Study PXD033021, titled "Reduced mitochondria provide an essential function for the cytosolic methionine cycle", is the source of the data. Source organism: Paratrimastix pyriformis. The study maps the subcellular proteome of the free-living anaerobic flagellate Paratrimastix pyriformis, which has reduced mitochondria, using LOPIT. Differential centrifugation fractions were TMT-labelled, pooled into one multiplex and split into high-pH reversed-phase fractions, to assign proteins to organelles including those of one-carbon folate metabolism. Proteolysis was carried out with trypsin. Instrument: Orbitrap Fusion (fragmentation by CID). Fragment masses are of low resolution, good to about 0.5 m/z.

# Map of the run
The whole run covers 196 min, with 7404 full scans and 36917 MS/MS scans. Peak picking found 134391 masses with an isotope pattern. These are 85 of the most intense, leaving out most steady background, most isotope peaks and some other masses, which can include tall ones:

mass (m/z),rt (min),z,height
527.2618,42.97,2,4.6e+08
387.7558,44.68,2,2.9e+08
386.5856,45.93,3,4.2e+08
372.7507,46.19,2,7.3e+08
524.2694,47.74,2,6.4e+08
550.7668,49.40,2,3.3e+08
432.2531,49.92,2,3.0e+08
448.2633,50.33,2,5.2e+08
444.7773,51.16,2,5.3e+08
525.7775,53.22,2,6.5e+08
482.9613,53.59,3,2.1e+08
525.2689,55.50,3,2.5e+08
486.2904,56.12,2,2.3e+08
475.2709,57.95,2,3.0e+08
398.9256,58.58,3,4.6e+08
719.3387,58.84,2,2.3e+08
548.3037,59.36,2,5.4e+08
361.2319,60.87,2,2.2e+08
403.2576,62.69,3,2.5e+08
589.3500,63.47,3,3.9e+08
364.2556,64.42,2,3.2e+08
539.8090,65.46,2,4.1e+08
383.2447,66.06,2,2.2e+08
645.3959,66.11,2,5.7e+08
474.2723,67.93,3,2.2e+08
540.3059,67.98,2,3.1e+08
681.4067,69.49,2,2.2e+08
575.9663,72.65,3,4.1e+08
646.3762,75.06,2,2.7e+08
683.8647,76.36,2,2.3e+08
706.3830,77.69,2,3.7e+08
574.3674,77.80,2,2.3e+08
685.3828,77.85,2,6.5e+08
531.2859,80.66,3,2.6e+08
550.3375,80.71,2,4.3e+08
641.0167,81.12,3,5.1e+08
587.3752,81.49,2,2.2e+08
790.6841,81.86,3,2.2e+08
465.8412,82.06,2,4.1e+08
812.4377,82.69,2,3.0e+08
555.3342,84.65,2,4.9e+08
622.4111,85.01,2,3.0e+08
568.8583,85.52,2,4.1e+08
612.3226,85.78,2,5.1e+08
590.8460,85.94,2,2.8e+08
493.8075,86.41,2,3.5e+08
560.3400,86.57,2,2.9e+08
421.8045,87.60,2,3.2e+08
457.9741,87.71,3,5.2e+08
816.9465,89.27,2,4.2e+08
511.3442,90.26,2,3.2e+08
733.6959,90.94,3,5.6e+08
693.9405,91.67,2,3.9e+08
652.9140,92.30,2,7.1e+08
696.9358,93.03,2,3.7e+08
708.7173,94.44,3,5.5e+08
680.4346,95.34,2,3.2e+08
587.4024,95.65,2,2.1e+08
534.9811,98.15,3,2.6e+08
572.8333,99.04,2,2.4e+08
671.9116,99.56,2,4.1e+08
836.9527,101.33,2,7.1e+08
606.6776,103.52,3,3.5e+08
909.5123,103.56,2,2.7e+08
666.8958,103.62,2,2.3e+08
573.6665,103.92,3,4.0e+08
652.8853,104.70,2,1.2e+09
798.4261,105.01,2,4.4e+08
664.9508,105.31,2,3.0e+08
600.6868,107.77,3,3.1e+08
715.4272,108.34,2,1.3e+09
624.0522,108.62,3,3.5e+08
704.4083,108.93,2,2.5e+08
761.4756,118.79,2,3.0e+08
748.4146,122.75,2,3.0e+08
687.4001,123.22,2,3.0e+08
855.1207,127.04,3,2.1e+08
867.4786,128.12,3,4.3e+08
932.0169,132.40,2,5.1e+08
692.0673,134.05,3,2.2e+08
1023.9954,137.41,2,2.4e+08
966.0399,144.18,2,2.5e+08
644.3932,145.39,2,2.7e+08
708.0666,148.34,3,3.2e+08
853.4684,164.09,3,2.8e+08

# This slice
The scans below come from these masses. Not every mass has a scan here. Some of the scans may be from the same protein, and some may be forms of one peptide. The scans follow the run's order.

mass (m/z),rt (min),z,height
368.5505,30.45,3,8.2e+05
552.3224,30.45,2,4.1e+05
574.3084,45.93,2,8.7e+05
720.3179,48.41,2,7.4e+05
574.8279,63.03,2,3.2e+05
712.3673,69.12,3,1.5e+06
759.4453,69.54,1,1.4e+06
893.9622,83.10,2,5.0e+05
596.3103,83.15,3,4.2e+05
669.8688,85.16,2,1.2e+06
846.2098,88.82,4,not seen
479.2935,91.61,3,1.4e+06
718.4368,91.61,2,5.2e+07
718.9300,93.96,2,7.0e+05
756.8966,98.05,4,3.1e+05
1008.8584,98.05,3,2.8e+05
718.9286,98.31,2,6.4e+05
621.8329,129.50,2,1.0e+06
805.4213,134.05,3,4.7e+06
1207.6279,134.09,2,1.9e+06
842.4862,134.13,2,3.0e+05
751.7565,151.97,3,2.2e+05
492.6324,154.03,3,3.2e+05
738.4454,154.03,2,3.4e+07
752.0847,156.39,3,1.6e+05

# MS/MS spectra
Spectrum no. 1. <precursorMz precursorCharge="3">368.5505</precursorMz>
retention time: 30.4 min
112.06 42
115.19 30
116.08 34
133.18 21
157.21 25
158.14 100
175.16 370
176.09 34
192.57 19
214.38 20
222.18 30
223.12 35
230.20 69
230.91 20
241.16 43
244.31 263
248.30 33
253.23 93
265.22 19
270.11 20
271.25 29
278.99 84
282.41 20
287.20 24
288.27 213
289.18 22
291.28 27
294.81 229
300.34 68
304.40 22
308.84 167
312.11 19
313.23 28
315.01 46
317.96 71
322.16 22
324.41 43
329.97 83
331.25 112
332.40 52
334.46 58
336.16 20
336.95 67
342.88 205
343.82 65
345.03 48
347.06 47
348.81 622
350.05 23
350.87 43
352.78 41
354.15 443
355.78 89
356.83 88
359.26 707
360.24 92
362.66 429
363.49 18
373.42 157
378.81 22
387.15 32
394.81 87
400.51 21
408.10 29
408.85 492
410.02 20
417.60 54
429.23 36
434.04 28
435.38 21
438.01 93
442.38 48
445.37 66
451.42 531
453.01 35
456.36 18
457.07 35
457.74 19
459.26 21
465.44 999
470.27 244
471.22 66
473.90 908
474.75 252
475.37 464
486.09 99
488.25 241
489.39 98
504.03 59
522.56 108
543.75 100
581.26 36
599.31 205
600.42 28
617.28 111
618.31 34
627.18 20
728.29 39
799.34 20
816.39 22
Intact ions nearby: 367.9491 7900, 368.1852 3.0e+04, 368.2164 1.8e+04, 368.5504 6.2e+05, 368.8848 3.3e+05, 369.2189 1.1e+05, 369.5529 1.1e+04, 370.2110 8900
Best candidate: (+229.16)-TREEALR (0.99)
Source protein: Regulator of MON1-CCZ1 complex N-terminal domain-containing protein (PAPYR_3464, A0ABQ8UPP9)
Marked peaks: b6++ 465.44, y3 359.26, b5++ 408.85, precursor-H2O+++ 362.66, y1 175.16, b2++ 244.31, b2-NH3 or y4-H2O 470.27, y4 488.25, y2 288.27, b3-NH3 or y5-H2O 599.31, b3++ 308.84, b4++ 373.42, b1 331.25, y5 617.28, y1-NH3 158.14, y4 13C 489.39, y3 13C 360.24, y5 13C 618.31, y2-NH3 271.25, b5 816.39

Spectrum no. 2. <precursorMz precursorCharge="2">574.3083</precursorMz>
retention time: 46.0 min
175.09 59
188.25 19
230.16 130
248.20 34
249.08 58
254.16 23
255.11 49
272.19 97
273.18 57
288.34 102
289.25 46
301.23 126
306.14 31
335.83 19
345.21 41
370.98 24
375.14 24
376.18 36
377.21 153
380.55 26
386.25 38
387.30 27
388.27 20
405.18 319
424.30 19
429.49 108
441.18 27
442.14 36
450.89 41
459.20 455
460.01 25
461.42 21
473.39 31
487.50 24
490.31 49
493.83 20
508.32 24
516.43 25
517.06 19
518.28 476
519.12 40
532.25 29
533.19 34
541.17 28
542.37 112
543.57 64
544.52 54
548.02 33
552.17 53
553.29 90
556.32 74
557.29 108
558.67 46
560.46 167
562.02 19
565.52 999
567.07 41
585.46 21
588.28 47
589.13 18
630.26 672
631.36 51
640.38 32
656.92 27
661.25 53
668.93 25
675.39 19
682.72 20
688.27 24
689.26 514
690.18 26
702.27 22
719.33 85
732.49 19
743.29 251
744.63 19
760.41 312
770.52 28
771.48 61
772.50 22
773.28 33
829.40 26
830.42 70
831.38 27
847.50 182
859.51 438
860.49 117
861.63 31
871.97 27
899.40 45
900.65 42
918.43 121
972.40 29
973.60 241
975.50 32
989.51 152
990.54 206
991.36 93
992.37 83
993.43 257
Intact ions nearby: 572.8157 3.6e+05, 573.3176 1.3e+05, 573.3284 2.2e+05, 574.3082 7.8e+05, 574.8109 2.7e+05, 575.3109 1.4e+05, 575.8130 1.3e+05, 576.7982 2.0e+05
Best candidate: (+229.16)-AQMEAVNR (0.95)
Source protein: Regulator of MON1-CCZ1 complex N-terminal domain-containing protein (PAPYR_3464, A0ABQ8UPP9)
Marked peaks: precursor-H2O++ 565.52, b4 689.26, y4 459.20, b6 859.51, b5 760.41, b5-NH3 743.29, b7 973.60, y7 847.50, b3 560.46, y4++ 230.16, b1 301.23, b6 13C 860.49, b3-H2O 542.37, b2 429.49, y2-NH3 272.19, y6 719.33, y7-NH3 830.42, y1 175.09, y5 588.28, y7-NH3 13C 831.38, b4 13C 690.18, y7-H2O 829.40, y4 13C 460.01, y5 13C 589.13

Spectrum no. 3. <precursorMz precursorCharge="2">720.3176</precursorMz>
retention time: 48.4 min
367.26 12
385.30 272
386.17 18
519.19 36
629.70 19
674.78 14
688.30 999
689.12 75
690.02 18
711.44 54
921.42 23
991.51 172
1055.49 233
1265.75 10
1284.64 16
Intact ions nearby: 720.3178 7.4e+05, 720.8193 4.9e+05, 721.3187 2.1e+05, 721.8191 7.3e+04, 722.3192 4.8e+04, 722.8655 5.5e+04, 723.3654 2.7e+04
Best candidate: (+229.16)-C(+57.02)EGC(+57.02)GM(+15.99)DPIR (0.90)
Source protein: ZZ-type domain-containing protein (PAPYR_6904, A0ABQ8UJT9)
Marked peaks: y3 385.30, b7 1055.49, precursor-H2O++ 711.44, b2 519.19, y8 921.42, y3 13C 386.17, y3-H2O 367.26

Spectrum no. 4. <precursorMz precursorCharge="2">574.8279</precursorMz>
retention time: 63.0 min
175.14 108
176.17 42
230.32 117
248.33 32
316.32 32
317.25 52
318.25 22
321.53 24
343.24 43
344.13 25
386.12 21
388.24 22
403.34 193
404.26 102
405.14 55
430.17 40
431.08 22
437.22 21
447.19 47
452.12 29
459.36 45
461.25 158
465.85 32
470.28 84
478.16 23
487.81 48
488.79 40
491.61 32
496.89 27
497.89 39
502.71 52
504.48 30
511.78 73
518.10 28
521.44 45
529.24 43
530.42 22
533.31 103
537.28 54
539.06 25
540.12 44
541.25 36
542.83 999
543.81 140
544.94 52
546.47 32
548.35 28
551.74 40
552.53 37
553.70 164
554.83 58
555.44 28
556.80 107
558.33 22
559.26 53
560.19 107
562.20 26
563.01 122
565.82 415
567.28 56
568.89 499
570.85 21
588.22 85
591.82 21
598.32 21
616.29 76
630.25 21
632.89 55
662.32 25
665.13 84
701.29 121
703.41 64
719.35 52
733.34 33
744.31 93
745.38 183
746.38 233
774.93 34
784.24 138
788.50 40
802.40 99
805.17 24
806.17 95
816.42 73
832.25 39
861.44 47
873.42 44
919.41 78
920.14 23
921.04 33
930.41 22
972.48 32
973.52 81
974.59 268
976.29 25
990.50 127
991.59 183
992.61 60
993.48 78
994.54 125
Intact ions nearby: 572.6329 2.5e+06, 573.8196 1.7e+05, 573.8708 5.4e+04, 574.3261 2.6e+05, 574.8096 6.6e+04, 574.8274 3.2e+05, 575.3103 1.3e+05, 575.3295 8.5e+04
Best candidate: (+229.16)-SLGESLGTR (0.99)
Source protein: Regulator of MON1-CCZ1 complex N-terminal domain-containing protein (PAPYR_3464, A0ABQ8UPP9)
Marked peaks: precursor-H2O++ 565.82, b8 974.59, y7-H2O 701.29, y1 175.14, y5 533.31, b4 616.29, b6 816.42, b5 703.41, b1 317.25, y7 719.35, a3 459.36, b7 873.42, b2 430.17, y6 662.32, b4-H2O 598.32

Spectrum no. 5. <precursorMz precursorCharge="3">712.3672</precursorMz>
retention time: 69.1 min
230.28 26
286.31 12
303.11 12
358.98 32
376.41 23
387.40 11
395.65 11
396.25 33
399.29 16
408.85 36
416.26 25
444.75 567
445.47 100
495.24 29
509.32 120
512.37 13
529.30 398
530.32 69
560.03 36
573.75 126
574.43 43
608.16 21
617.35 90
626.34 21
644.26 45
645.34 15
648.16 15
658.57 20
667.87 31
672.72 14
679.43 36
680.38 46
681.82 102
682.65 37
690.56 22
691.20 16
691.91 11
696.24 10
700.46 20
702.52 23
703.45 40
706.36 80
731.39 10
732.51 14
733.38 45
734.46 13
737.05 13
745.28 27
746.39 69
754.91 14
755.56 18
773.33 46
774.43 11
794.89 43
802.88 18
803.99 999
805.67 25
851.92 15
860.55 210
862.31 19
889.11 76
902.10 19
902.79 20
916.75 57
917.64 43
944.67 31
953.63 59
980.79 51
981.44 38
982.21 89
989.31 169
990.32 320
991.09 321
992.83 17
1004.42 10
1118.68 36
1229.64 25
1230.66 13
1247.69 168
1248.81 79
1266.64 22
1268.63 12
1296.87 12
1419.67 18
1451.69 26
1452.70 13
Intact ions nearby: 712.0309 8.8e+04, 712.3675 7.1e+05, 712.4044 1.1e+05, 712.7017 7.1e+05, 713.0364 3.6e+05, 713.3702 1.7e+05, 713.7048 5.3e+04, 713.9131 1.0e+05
Best candidate: (+229.16)-EK(+229.16)GDEESEEDILQR (0.99)
Source protein: ZZ-type domain-containing protein (PAPYR_6904, A0ABQ8UJT9)
Marked peaks: b10++ 803.99, b4++ 444.75, y4 529.30, b11++ 860.55, y8 989.31, y10 1247.69, b6++ 573.75, b5++ 509.32, y11++ or b8++ 681.82, b7++ 617.35, y10 13C 1248.81, y13++ 889.11, y4 13C 530.32, b9++ 746.39, y5 644.26, b10-H2O++ 794.89, y9++ 560.03, y8++ 495.24, y3 416.26, y5-H2O 626.34, y5 13C 645.34

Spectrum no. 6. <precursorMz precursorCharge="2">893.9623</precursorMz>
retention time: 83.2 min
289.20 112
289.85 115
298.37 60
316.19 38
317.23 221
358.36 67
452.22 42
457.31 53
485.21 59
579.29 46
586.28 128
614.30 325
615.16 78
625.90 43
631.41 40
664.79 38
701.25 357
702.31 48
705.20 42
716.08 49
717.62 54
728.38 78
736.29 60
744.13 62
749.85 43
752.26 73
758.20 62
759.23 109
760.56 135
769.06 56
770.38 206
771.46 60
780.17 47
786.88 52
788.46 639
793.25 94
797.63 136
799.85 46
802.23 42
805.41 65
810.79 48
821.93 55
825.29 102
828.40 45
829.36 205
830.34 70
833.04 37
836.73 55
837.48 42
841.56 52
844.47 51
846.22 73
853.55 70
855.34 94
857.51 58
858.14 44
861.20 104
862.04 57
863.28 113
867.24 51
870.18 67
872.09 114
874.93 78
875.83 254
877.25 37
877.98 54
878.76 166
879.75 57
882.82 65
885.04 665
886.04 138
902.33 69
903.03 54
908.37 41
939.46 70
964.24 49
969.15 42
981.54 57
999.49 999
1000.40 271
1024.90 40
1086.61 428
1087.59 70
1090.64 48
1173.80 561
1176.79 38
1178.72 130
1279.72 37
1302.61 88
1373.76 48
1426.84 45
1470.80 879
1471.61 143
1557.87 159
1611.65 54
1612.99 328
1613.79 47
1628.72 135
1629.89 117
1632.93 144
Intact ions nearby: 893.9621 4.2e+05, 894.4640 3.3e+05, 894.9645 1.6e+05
Best candidate: (+229.16)-SPAESSPPPVTFADR (0.99)
Source protein: Regulator of MON1-CCZ1 complex N-terminal domain-containing protein (PAPYR_3464, A0ABQ8UPP9)
Marked peaks: y9 999.49, y14 1470.80, precursor-H2O++ 885.04, b6 788.46, y11 1173.80, y10 1086.61, b5 701.25, b14 1612.99, b4 614.30, y9 13C 1000.40, b1 317.23, b6-H2O 770.38, y14 13C 1471.61, a6 760.56, b10 1178.72, a4 586.28, a1 289.20, y12 1302.61, b4 13C 615.16, y10 13C 1087.59, y7 805.41, b6-H2O 13C 771.46, b3 485.21, a7 857.51, y9-H2O 981.54, a3 457.31, b5 13C 702.31, y13 1373.76, b12 1426.84, b11 1279.72

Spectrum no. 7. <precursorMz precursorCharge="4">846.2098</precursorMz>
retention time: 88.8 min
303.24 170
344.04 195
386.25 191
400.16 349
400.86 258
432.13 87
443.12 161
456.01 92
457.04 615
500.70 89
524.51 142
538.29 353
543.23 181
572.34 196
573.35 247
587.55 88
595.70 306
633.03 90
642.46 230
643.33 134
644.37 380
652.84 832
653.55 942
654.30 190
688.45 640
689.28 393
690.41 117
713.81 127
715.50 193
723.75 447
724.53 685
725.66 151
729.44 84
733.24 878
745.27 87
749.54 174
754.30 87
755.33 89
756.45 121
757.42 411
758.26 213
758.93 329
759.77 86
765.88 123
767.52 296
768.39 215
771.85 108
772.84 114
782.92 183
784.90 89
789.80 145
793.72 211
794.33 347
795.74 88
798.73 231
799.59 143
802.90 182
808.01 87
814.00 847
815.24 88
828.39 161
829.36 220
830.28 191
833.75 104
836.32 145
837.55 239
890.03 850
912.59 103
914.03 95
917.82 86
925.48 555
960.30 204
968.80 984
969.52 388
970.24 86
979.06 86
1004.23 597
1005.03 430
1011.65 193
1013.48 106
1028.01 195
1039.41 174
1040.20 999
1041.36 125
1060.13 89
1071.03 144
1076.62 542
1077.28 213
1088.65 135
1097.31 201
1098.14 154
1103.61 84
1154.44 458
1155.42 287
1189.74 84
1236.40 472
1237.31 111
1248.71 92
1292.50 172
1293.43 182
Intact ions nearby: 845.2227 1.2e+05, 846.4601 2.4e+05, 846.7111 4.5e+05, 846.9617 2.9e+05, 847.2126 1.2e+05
Best candidate: (+229.16)-K(+229.16)VIIYNDAASASPESLPRPAPNAEEQR (0.99)
Source protein: ZZ-type domain-containing protein (PAPYR_6904, A0ABQ8UJT9)
Marked peaks: y18++ 968.80, y13++ 733.24, b7++ 652.84, b8++ 688.45, b4++ 457.04, y19++ 1004.23, y22++ 1154.44, b5++ 538.29, b6++ 595.70, b10++ 767.52, y21++ 1097.31, b2++ 344.04, y9 1011.65, y4-H2O 543.23, y2 303.24, b4 912.59, y3 432.13, b6 1189.74

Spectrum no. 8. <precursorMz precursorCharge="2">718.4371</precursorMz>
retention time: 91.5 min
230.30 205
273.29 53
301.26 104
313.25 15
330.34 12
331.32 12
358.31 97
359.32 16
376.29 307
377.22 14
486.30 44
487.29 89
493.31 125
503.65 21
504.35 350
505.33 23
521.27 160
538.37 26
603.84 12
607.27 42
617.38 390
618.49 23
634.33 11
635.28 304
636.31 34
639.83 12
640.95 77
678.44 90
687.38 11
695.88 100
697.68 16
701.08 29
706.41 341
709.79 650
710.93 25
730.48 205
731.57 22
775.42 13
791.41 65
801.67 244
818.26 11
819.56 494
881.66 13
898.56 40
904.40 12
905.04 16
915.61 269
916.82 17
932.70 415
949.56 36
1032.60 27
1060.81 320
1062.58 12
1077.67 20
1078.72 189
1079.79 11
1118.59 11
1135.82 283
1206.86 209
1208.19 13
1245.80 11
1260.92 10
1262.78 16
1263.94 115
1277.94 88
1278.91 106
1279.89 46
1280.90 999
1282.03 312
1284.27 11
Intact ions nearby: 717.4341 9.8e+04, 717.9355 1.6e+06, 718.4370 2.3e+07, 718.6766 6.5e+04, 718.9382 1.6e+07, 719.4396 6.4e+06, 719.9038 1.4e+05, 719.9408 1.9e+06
Best candidate: (+229.16)-AGYNALLQK(+229.16) (0.99)
Source protein: ZZ-type domain-containing protein (PAPYR_6904, A0ABQ8UJT9)
Marked peaks: precursor-H2O++ 709.79, b6 819.56, b7 932.70, y3 617.38, y2 504.35, b5 706.41, b8 1060.81, y1 376.29, b4 635.28, y8 1135.82, y6 915.61, y5 801.67, y4 730.48, y7 1078.72, b3 521.27, a3 493.31, b1 301.26, b2 358.31, a5 678.44, y2-NH3 487.29, a6 791.41, a1 273.29, y2-H2O 486.30, a4 607.27, y6-NH3 898.56, b4 13C 636.31, a8 1032.60, y2 13C 505.33, y4 13C 731.57, y1 13C 377.22, y7 13C 1079.79

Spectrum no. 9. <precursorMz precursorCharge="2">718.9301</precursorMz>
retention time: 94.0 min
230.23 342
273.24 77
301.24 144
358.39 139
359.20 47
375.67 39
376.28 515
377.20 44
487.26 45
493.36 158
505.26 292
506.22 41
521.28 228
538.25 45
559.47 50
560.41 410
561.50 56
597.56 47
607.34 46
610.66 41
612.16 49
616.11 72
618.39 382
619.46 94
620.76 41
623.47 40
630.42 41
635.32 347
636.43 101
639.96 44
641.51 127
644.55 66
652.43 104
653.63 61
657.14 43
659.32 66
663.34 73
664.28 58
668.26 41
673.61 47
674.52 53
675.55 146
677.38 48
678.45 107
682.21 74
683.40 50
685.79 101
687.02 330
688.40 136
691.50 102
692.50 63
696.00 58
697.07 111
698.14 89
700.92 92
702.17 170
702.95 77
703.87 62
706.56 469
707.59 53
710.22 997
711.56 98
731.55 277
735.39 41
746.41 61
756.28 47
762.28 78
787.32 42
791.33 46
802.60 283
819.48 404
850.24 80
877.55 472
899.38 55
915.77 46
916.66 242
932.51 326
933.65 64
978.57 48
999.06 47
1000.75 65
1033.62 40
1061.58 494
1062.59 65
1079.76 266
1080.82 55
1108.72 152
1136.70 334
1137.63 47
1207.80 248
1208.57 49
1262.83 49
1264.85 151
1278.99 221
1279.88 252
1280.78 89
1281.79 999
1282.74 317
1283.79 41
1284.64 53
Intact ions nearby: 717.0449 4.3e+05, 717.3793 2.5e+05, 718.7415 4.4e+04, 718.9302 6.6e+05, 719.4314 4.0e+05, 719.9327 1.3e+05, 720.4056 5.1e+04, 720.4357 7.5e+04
Against scan 8, this peptide measures about 0.99 Da heavier. The peaks in common include scan 8's b1, b3, b4, b6, b7 and y1.
Best candidate: (+229.16)-AGYNALLQ(+0.98)K(+229.16) (0.99)
Source protein: ZZ-type domain-containing protein (PAPYR_6904, A0ABQ8UJT9)
Marked peaks: precursor-H2O++ 710.22, y1 376.28, b8 1061.58, b6 819.48, y3 618.39, b4 635.32, y8 1136.70, b7 932.51, y2 505.26, y5 802.60, y4 731.55, y7 1079.76, y6 916.66, b3 521.28, a3 493.36, b1 301.24, b2 or y1-H2O 358.39, b5-H2O 688.40, b4 13C 636.43, y3 13C 619.46, a1 273.24, b7 13C 933.65, y7 13C 1080.82, y8 13C 1137.63, a4 607.34, y2-H2O 487.26, y1 13C 377.20, y2 13C 506.22, a8 1033.62

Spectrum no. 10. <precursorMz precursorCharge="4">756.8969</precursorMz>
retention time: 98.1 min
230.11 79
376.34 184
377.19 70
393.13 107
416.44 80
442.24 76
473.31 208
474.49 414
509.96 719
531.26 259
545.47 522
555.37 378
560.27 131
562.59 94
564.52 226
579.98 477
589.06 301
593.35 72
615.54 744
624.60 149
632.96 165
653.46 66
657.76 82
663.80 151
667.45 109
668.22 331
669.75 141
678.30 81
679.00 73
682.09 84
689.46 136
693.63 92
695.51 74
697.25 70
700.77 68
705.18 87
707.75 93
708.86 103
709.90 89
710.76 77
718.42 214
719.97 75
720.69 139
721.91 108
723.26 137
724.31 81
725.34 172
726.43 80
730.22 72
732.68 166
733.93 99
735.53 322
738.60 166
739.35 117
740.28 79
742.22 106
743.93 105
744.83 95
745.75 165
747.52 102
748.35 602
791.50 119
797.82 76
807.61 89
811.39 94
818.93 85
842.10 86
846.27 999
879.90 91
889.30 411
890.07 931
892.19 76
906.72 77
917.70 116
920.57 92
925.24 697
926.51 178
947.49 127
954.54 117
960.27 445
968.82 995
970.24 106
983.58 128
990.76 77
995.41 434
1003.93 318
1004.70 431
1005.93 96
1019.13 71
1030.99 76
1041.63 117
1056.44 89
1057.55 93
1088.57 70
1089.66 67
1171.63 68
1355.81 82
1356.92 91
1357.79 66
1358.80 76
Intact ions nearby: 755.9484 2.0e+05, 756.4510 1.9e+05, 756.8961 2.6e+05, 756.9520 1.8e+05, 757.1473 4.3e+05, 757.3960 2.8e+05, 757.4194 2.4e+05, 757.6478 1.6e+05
Relative to scan 7, this peptide measures about 357.25 Da lighter. The peaks in common include scan 7's y18++ and y19++. Shifted by that mass, divided by the ion's charge: scan 7's b4 to 555.37 (b3 here), b7++ to 474.49 (b6++ here), b8++ to 509.96 (b7++ here), b10++ to 589.06 (b9++ here).
Best candidate: (+229.16)-VIIYNDAASASPESLPRPAPNAEEQR (0.99)
Source protein: ZZ-type domain-containing protein (PAPYR_6904, A0ABQ8UJT9)
Marked peaks: y15++ 846.27, y18++ 968.82, b7++ 509.96, y17++ 925.24, b8++ 545.47, b6++ 474.49, y16++ 889.30, b3 555.37, y19++ 1003.93, b9++ 589.06, y15+++ 564.52, b4 718.42, y11++ 632.96, y12++ 689.46, b6 947.49, y20+++ 693.63, b16-H2O++ 920.57, b18++ 1056.44, b2 442.24, y16+++ 593.35

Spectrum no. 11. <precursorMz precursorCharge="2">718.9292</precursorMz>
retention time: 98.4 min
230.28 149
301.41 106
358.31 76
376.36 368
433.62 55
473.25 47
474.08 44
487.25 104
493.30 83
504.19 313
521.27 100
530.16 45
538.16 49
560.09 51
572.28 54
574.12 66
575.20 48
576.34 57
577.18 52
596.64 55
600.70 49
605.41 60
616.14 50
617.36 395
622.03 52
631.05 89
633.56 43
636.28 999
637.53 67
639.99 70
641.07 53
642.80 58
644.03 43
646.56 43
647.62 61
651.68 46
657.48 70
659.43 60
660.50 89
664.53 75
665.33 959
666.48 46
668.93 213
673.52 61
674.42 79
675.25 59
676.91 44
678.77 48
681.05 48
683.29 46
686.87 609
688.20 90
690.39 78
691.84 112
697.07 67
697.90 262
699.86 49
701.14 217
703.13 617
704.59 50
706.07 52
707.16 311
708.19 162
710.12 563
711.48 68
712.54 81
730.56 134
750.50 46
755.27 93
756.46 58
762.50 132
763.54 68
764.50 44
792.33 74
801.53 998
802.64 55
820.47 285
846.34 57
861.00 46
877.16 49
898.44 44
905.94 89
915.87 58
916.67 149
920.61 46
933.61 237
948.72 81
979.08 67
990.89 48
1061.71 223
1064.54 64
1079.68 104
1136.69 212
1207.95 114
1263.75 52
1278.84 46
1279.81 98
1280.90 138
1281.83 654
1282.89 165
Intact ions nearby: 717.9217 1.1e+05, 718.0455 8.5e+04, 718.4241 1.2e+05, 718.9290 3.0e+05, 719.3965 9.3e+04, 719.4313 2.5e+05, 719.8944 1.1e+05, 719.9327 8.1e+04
Same precursor as scan 9, but 4 min later. A modification may sit on another residue here, which would move the fragments between the two sites. Recurring here: scan 9's b1, b3, b8, y1, y6, y7 and y8.
Best candidate: (+229.16)-AGYN(+0.98)ALLQK(+229.16) (0.99)
Source protein: ZZ-type domain-containing protein (PAPYR_6904, A0ABQ8UJT9)
Marked peaks: b4 636.28, y5 801.53, precursor-H2O++ 710.12, y3 617.36, y1 376.36, y2 504.19, b5 707.16, b6 820.47, b7 933.61, b8 1061.71, y8 1136.69, b5 13C 708.19, y6 916.67, y4 730.56, b1 301.41, y2-NH3 487.25, y7 1079.68, b3 521.27, a3 493.30, b5-NH3 690.39, y5 13C 802.64

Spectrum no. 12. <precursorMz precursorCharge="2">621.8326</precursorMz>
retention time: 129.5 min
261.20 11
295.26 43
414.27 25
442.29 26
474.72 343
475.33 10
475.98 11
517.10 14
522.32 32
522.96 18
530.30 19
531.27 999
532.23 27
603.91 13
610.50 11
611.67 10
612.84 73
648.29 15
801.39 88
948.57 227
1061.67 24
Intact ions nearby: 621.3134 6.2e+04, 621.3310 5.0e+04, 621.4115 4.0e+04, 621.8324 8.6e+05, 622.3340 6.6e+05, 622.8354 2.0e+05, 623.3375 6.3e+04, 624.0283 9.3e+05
Best candidate: (+229.16)-LASDGQFLY (0.99)
Source protein: ZZ-type domain-containing protein (PAPYR_6904, A0ABQ8UJT9)
Marked peaks: b7 948.57, b6 801.39, precursor-H2O++ 612.84, y2 295.26, y3 442.29, b2 414.27, b8 1061.67

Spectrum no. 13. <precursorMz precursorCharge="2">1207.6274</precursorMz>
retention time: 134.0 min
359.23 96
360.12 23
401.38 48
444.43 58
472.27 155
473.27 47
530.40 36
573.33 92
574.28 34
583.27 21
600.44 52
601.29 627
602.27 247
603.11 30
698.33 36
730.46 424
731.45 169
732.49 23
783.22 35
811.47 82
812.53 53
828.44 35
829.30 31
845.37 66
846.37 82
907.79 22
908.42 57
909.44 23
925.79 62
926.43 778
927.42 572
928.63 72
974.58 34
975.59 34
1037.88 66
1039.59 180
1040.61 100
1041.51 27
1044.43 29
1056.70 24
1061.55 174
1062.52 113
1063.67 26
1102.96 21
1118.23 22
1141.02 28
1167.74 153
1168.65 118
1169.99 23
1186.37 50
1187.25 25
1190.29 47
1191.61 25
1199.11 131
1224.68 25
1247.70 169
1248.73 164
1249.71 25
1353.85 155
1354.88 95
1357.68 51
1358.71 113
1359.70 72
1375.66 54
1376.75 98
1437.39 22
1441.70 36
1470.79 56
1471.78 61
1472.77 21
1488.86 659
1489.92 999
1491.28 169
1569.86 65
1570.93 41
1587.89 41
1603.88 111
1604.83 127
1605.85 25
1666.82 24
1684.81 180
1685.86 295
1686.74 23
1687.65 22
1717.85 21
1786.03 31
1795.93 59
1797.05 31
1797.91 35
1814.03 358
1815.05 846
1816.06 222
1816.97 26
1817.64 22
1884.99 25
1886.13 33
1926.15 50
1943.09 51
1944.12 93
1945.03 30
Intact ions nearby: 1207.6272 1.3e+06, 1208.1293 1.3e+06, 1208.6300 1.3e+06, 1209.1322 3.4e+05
Best candidate: (+229.16)-ELEPLDLQGESEDTVEIIR (0.99)
Source protein: ZZ-type domain-containing protein (PAPYR_6904, A0ABQ8UJT9)
Marked peaks: b6 926.43, y13 1488.86, b3 601.29, b6 13C 927.42, y6 730.46, y16 1814.03, b3 13C 602.27, b7 1039.59, b13 1684.81, y9 1061.55, y11 1247.70, y6 13C 731.45, y11 13C 1248.73, b2 472.27, b10 1353.85, b8 1167.74, y14 13C 1604.83, b8 13C 1168.65, y9 13C 1062.52, y12-NH3 1358.71, y14 1603.88, b7 13C 1040.61, b1 359.23, b10 13C 1354.88, a3 573.33, b5 811.47, y12-NH3 13C 1359.70, y7 845.37, b12 1569.86, y13-NH3 1471.78, y16-H2O 1795.93, a2 444.43, b6-H2O 908.42, y13-H2O 1470.79, y12 1375.66, b5 13C 812.53, y17 1943.09, y12-H2O 1357.68, y3 401.38, b2 13C 473.27, b12 13C 1570.93, y4 530.40, b4 698.33, y7-NH3 828.44, y8 974.58, b15 13C 1886.13, b14 1786.03, b15 1884.99, b9 1224.68, b13-H2O 1666.82, b6-H2O 13C 909.44, b1 13C 360.12, b3-H2O 583.27, y13-NH3 13C 1472.77

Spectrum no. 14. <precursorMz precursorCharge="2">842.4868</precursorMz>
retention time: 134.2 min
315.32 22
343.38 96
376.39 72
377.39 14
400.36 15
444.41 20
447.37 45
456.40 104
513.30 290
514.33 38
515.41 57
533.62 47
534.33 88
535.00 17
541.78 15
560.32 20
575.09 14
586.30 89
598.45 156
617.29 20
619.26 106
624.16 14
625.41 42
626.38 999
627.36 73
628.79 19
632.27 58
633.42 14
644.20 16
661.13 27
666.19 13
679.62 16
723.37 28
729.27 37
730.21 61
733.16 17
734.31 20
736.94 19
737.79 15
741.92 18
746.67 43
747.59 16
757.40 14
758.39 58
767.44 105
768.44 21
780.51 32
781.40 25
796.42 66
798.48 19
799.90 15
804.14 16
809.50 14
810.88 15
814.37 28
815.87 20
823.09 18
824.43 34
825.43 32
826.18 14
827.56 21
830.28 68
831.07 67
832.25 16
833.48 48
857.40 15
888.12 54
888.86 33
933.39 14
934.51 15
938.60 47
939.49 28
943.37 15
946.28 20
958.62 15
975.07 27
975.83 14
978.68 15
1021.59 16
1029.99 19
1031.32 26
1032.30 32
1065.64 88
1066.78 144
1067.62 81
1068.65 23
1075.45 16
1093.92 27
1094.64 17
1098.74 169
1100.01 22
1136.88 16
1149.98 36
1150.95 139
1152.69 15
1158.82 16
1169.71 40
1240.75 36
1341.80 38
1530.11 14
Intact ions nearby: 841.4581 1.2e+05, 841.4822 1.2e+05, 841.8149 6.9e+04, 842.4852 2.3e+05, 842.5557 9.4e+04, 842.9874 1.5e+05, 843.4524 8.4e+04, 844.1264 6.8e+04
Best candidate: (+229.16)-LTAAPLPGDLFSPR (0.90)
Source protein: Regulator of MON1-CCZ1 complex N-terminal domain-containing protein (PAPYR_3464, A0ABQ8UPP9)
Marked peaks: y10 1098.74, y5 619.26, b1 343.38, b4 586.30, b9 1065.64, b6 796.42, b3 515.41, precursor-H2O++ 833.48, y11 1169.71, y13 1341.80, y12 1240.75, a1 315.32, b2 444.41, y6 734.31

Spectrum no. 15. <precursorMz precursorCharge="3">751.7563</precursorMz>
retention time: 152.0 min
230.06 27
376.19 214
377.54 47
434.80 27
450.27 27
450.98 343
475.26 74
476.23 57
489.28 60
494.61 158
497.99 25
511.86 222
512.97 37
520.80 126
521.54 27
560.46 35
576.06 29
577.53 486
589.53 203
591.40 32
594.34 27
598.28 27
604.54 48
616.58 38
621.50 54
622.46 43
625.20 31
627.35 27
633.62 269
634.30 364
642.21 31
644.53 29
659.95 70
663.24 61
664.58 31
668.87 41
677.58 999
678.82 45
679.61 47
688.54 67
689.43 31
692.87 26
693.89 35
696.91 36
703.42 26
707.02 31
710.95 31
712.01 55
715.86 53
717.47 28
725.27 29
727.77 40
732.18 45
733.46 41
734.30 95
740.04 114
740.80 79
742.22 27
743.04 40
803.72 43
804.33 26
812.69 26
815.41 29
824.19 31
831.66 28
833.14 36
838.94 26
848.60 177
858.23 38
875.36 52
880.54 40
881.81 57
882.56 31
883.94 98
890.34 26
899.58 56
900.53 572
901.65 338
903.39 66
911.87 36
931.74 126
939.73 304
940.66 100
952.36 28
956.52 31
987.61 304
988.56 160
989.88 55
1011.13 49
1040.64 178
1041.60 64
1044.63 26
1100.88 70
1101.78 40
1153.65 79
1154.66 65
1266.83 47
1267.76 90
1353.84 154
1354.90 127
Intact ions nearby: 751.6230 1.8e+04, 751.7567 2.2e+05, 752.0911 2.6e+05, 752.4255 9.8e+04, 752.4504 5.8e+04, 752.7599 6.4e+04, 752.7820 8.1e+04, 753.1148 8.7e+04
Best candidate: (+229.16)-NFLDYSALLSPDVNVK(+229.16) (0.99)
Source protein: ZZ-type domain-containing protein (PAPYR_6904, A0ABQ8UJT9)
Marked peaks: b10++ 677.58, y6 900.53, b8++ 577.53, b9++ 634.30, y6++ 450.98, y6 13C 901.65, y7 987.61, b15++ 939.73, y1 376.19, y3 589.53, b7 1040.64, y7 13C 988.56, y7++ 494.61, b10 1353.84, b10 13C 1354.90, b7++ 520.80, y10-NH3 1267.76, b8 1153.65, y4 688.54, b8 13C 1154.66, b7 13C 1041.60, b3 604.54, y4 13C 689.43

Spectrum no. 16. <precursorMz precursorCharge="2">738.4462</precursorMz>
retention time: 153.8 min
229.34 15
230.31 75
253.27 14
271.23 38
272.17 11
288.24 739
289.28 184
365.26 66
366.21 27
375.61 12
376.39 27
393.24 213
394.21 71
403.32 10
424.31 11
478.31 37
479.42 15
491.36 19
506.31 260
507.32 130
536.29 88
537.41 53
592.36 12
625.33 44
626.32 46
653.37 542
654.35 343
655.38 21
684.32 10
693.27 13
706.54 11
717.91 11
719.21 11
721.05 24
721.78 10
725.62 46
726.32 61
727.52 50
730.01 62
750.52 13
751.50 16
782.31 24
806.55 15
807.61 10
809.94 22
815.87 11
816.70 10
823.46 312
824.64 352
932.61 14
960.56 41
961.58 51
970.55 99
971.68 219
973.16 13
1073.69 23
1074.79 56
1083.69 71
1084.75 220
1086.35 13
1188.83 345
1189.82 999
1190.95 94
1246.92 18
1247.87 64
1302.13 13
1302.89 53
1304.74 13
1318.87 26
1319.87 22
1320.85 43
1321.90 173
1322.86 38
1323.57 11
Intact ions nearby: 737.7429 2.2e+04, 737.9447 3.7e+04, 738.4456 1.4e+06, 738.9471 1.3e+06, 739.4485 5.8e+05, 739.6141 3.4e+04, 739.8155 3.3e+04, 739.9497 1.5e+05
Best candidate: (+229.16)-YLFPPLIDLR (0.99)
Source protein: ZZ-type domain-containing protein (PAPYR_6904, A0ABQ8UJT9)
Marked peaks: y2 288.24, b3 653.37, b8 1188.83, y7 823.46, b2 506.31, b1 393.24, y8 970.55, y9 1083.69, b1 13C 394.21, a1 365.26, y6 726.32, a3 625.33, b6 960.56, y2-NH3 271.23, a2 478.31, b7 1073.69

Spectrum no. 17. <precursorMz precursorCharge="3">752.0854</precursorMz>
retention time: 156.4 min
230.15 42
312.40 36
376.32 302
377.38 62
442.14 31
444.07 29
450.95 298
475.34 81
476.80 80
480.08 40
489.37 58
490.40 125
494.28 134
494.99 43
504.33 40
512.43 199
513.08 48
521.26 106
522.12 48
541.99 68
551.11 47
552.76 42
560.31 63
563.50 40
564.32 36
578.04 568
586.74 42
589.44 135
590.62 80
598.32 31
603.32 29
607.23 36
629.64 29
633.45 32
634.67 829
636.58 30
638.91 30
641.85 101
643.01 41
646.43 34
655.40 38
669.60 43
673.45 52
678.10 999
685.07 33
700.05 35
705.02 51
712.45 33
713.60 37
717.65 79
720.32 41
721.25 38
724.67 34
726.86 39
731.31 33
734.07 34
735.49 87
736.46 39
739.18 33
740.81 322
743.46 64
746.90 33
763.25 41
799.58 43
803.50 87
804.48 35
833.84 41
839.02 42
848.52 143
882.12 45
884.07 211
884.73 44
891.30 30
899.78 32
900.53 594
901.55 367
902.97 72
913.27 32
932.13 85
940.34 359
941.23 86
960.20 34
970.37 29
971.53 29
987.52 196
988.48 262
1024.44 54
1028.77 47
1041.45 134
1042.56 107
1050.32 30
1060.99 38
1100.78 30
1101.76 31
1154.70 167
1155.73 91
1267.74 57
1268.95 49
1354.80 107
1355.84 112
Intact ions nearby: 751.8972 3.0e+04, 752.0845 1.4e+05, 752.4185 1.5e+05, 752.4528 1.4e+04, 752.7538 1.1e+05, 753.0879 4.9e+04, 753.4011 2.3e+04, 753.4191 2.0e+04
Compared with scan 15, the neutral mass is about 0.99 Da heavier. Recurring here: that scan's b7++, b9++, y1, y3, y6, y6++, y7 and y7++.
Best candidate: (+229.16)-N(+0.98)FLDYSALLSPDVNVK(+229.16) (0.95)
Source protein: ZZ-type domain-containing protein (PAPYR_6904, A0ABQ8UJT9)
Marked peaks: b10++ 678.10, b9++ 634.67, y6 900.53, b8++ 578.04, y6 13C 901.55, b15++ 940.34, y1 376.32, y6++ 450.95, y7 987.52, b8 1154.70, y3 589.44, b7 1041.45, y7++ 494.28, b10 13C 1355.84, b7 13C 1042.56, b10 1354.80, b7++ 521.26, b8 13C 1155.73, y5 803.50, y2 475.34, y1 13C 377.38, b9 1267.74, b4 720.32, y5 13C 804.48, y8 1100.78

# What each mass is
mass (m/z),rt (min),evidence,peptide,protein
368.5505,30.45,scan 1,(+229.16)-TREEALR,Regulator of MON1-CCZ1 complex N-terminal domain-containing protein (A0ABQ8UPP9)
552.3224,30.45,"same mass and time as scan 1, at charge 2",(+229.16)-TREEALR,Regulator of MON1-CCZ1 complex N-terminal domain-containing protein (A0ABQ8UPP9)
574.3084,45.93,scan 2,(+229.16)-AQMEAVNR,Regulator of MON1-CCZ1 complex N-terminal domain-containing protein (A0ABQ8UPP9)
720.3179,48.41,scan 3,(+229.16)-C(+57.02)EGC(+57.02)GM(+15.99)DPIR,ZZ-type domain-containing protein (A0ABQ8UJT9)
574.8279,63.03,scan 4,(+229.16)-SLGESLGTR,Regulator of MON1-CCZ1 complex N-terminal domain-containing protein (A0ABQ8UPP9)
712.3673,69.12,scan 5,(+229.16)-EK(+229.16)GDEESEEDILQR,ZZ-type domain-containing protein (A0ABQ8UJT9)
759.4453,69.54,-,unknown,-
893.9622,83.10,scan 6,(+229.16)-SPAESSPPPVTFADR,Regulator of MON1-CCZ1 complex N-terminal domain-containing protein (A0ABQ8UPP9)
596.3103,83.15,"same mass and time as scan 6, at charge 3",(+229.16)-SPAESSPPPVTFADR,Regulator of MON1-CCZ1 complex N-terminal domain-containing protein (A0ABQ8UPP9)
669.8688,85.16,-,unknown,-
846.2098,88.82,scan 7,(+229.16)-K(+229.16)VIIYNDAASASPESLPRPAPNAEEQR,ZZ-type domain-containing protein (A0ABQ8UJT9)
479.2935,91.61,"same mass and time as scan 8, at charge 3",(+229.16)-AGYNALLQK(+229.16),ZZ-type domain-containing protein (A0ABQ8UJT9)
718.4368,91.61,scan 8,(+229.16)-AGYNALLQK(+229.16),ZZ-type domain-containing protein (A0ABQ8UJT9)
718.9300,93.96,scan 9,(+229.16)-AGYNALLQ(+0.98)K(+229.16),ZZ-type domain-containing protein (A0ABQ8UJT9)
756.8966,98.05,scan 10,(+229.16)-VIIYNDAASASPESLPRPAPNAEEQR,ZZ-type domain-containing protein (A0ABQ8UJT9)
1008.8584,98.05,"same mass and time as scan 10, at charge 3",(+229.16)-VIIYNDAASASPESLPRPAPNAEEQR,ZZ-type domain-containing protein (A0ABQ8UJT9)
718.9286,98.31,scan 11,(+229.16)-AGYN(+0.98)ALLQK(+229.16),ZZ-type domain-containing protein (A0ABQ8UJT9)
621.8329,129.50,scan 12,(+229.16)-LASDGQFLY,ZZ-type domain-containing protein (A0ABQ8UJT9)
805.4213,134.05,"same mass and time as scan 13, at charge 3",(+229.16)-ELEPLDLQGESEDTVEIIR,ZZ-type domain-containing protein (A0ABQ8UJT9)
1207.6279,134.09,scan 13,(+229.16)-ELEPLDLQGESEDTVEIIR,ZZ-type domain-containing protein (A0ABQ8UJT9)
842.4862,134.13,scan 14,(+229.16)-LTAAPLPGDLFSPR,Regulator of MON1-CCZ1 complex N-terminal domain-containing protein (A0ABQ8UPP9)
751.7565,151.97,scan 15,(+229.16)-NFLDYSALLSPDVNVK(+229.16),ZZ-type domain-containing protein (A0ABQ8UJT9)
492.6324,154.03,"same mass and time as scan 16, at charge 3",(+229.16)-YLFPPLIDLR,ZZ-type domain-containing protein (A0ABQ8UJT9)
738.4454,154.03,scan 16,(+229.16)-YLFPPLIDLR,ZZ-type domain-containing protein (A0ABQ8UJT9)
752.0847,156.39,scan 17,(+229.16)-N(+0.98)FLDYSALLSPDVNVK(+229.16),ZZ-type domain-containing protein (A0ABQ8UJT9)

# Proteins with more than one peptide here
- Scans 1, 2, 4, 6 and 14: 5 peptides of Regulator of MON1-CCZ1 complex N-terminal domain-containing protein (PAPYR_3464, A0ABQ8UPP9). These scans cover residues 16-24, 93-107, 448-461, 934-940 and 1545-1552 of its 4200 residues.
- Scans 3, 5, 7, 8, 9, 10, 11, 12, 13, 15, 16 and 17: 9 peptides of ZZ-type domain-containing protein (PAPYR_6904, A0ABQ8UJT9). These scans cover residues 40-53, 57-72, 86-94, 171-189, 258-267, 342-368, 611-619 and 665-674 of its 727 residues.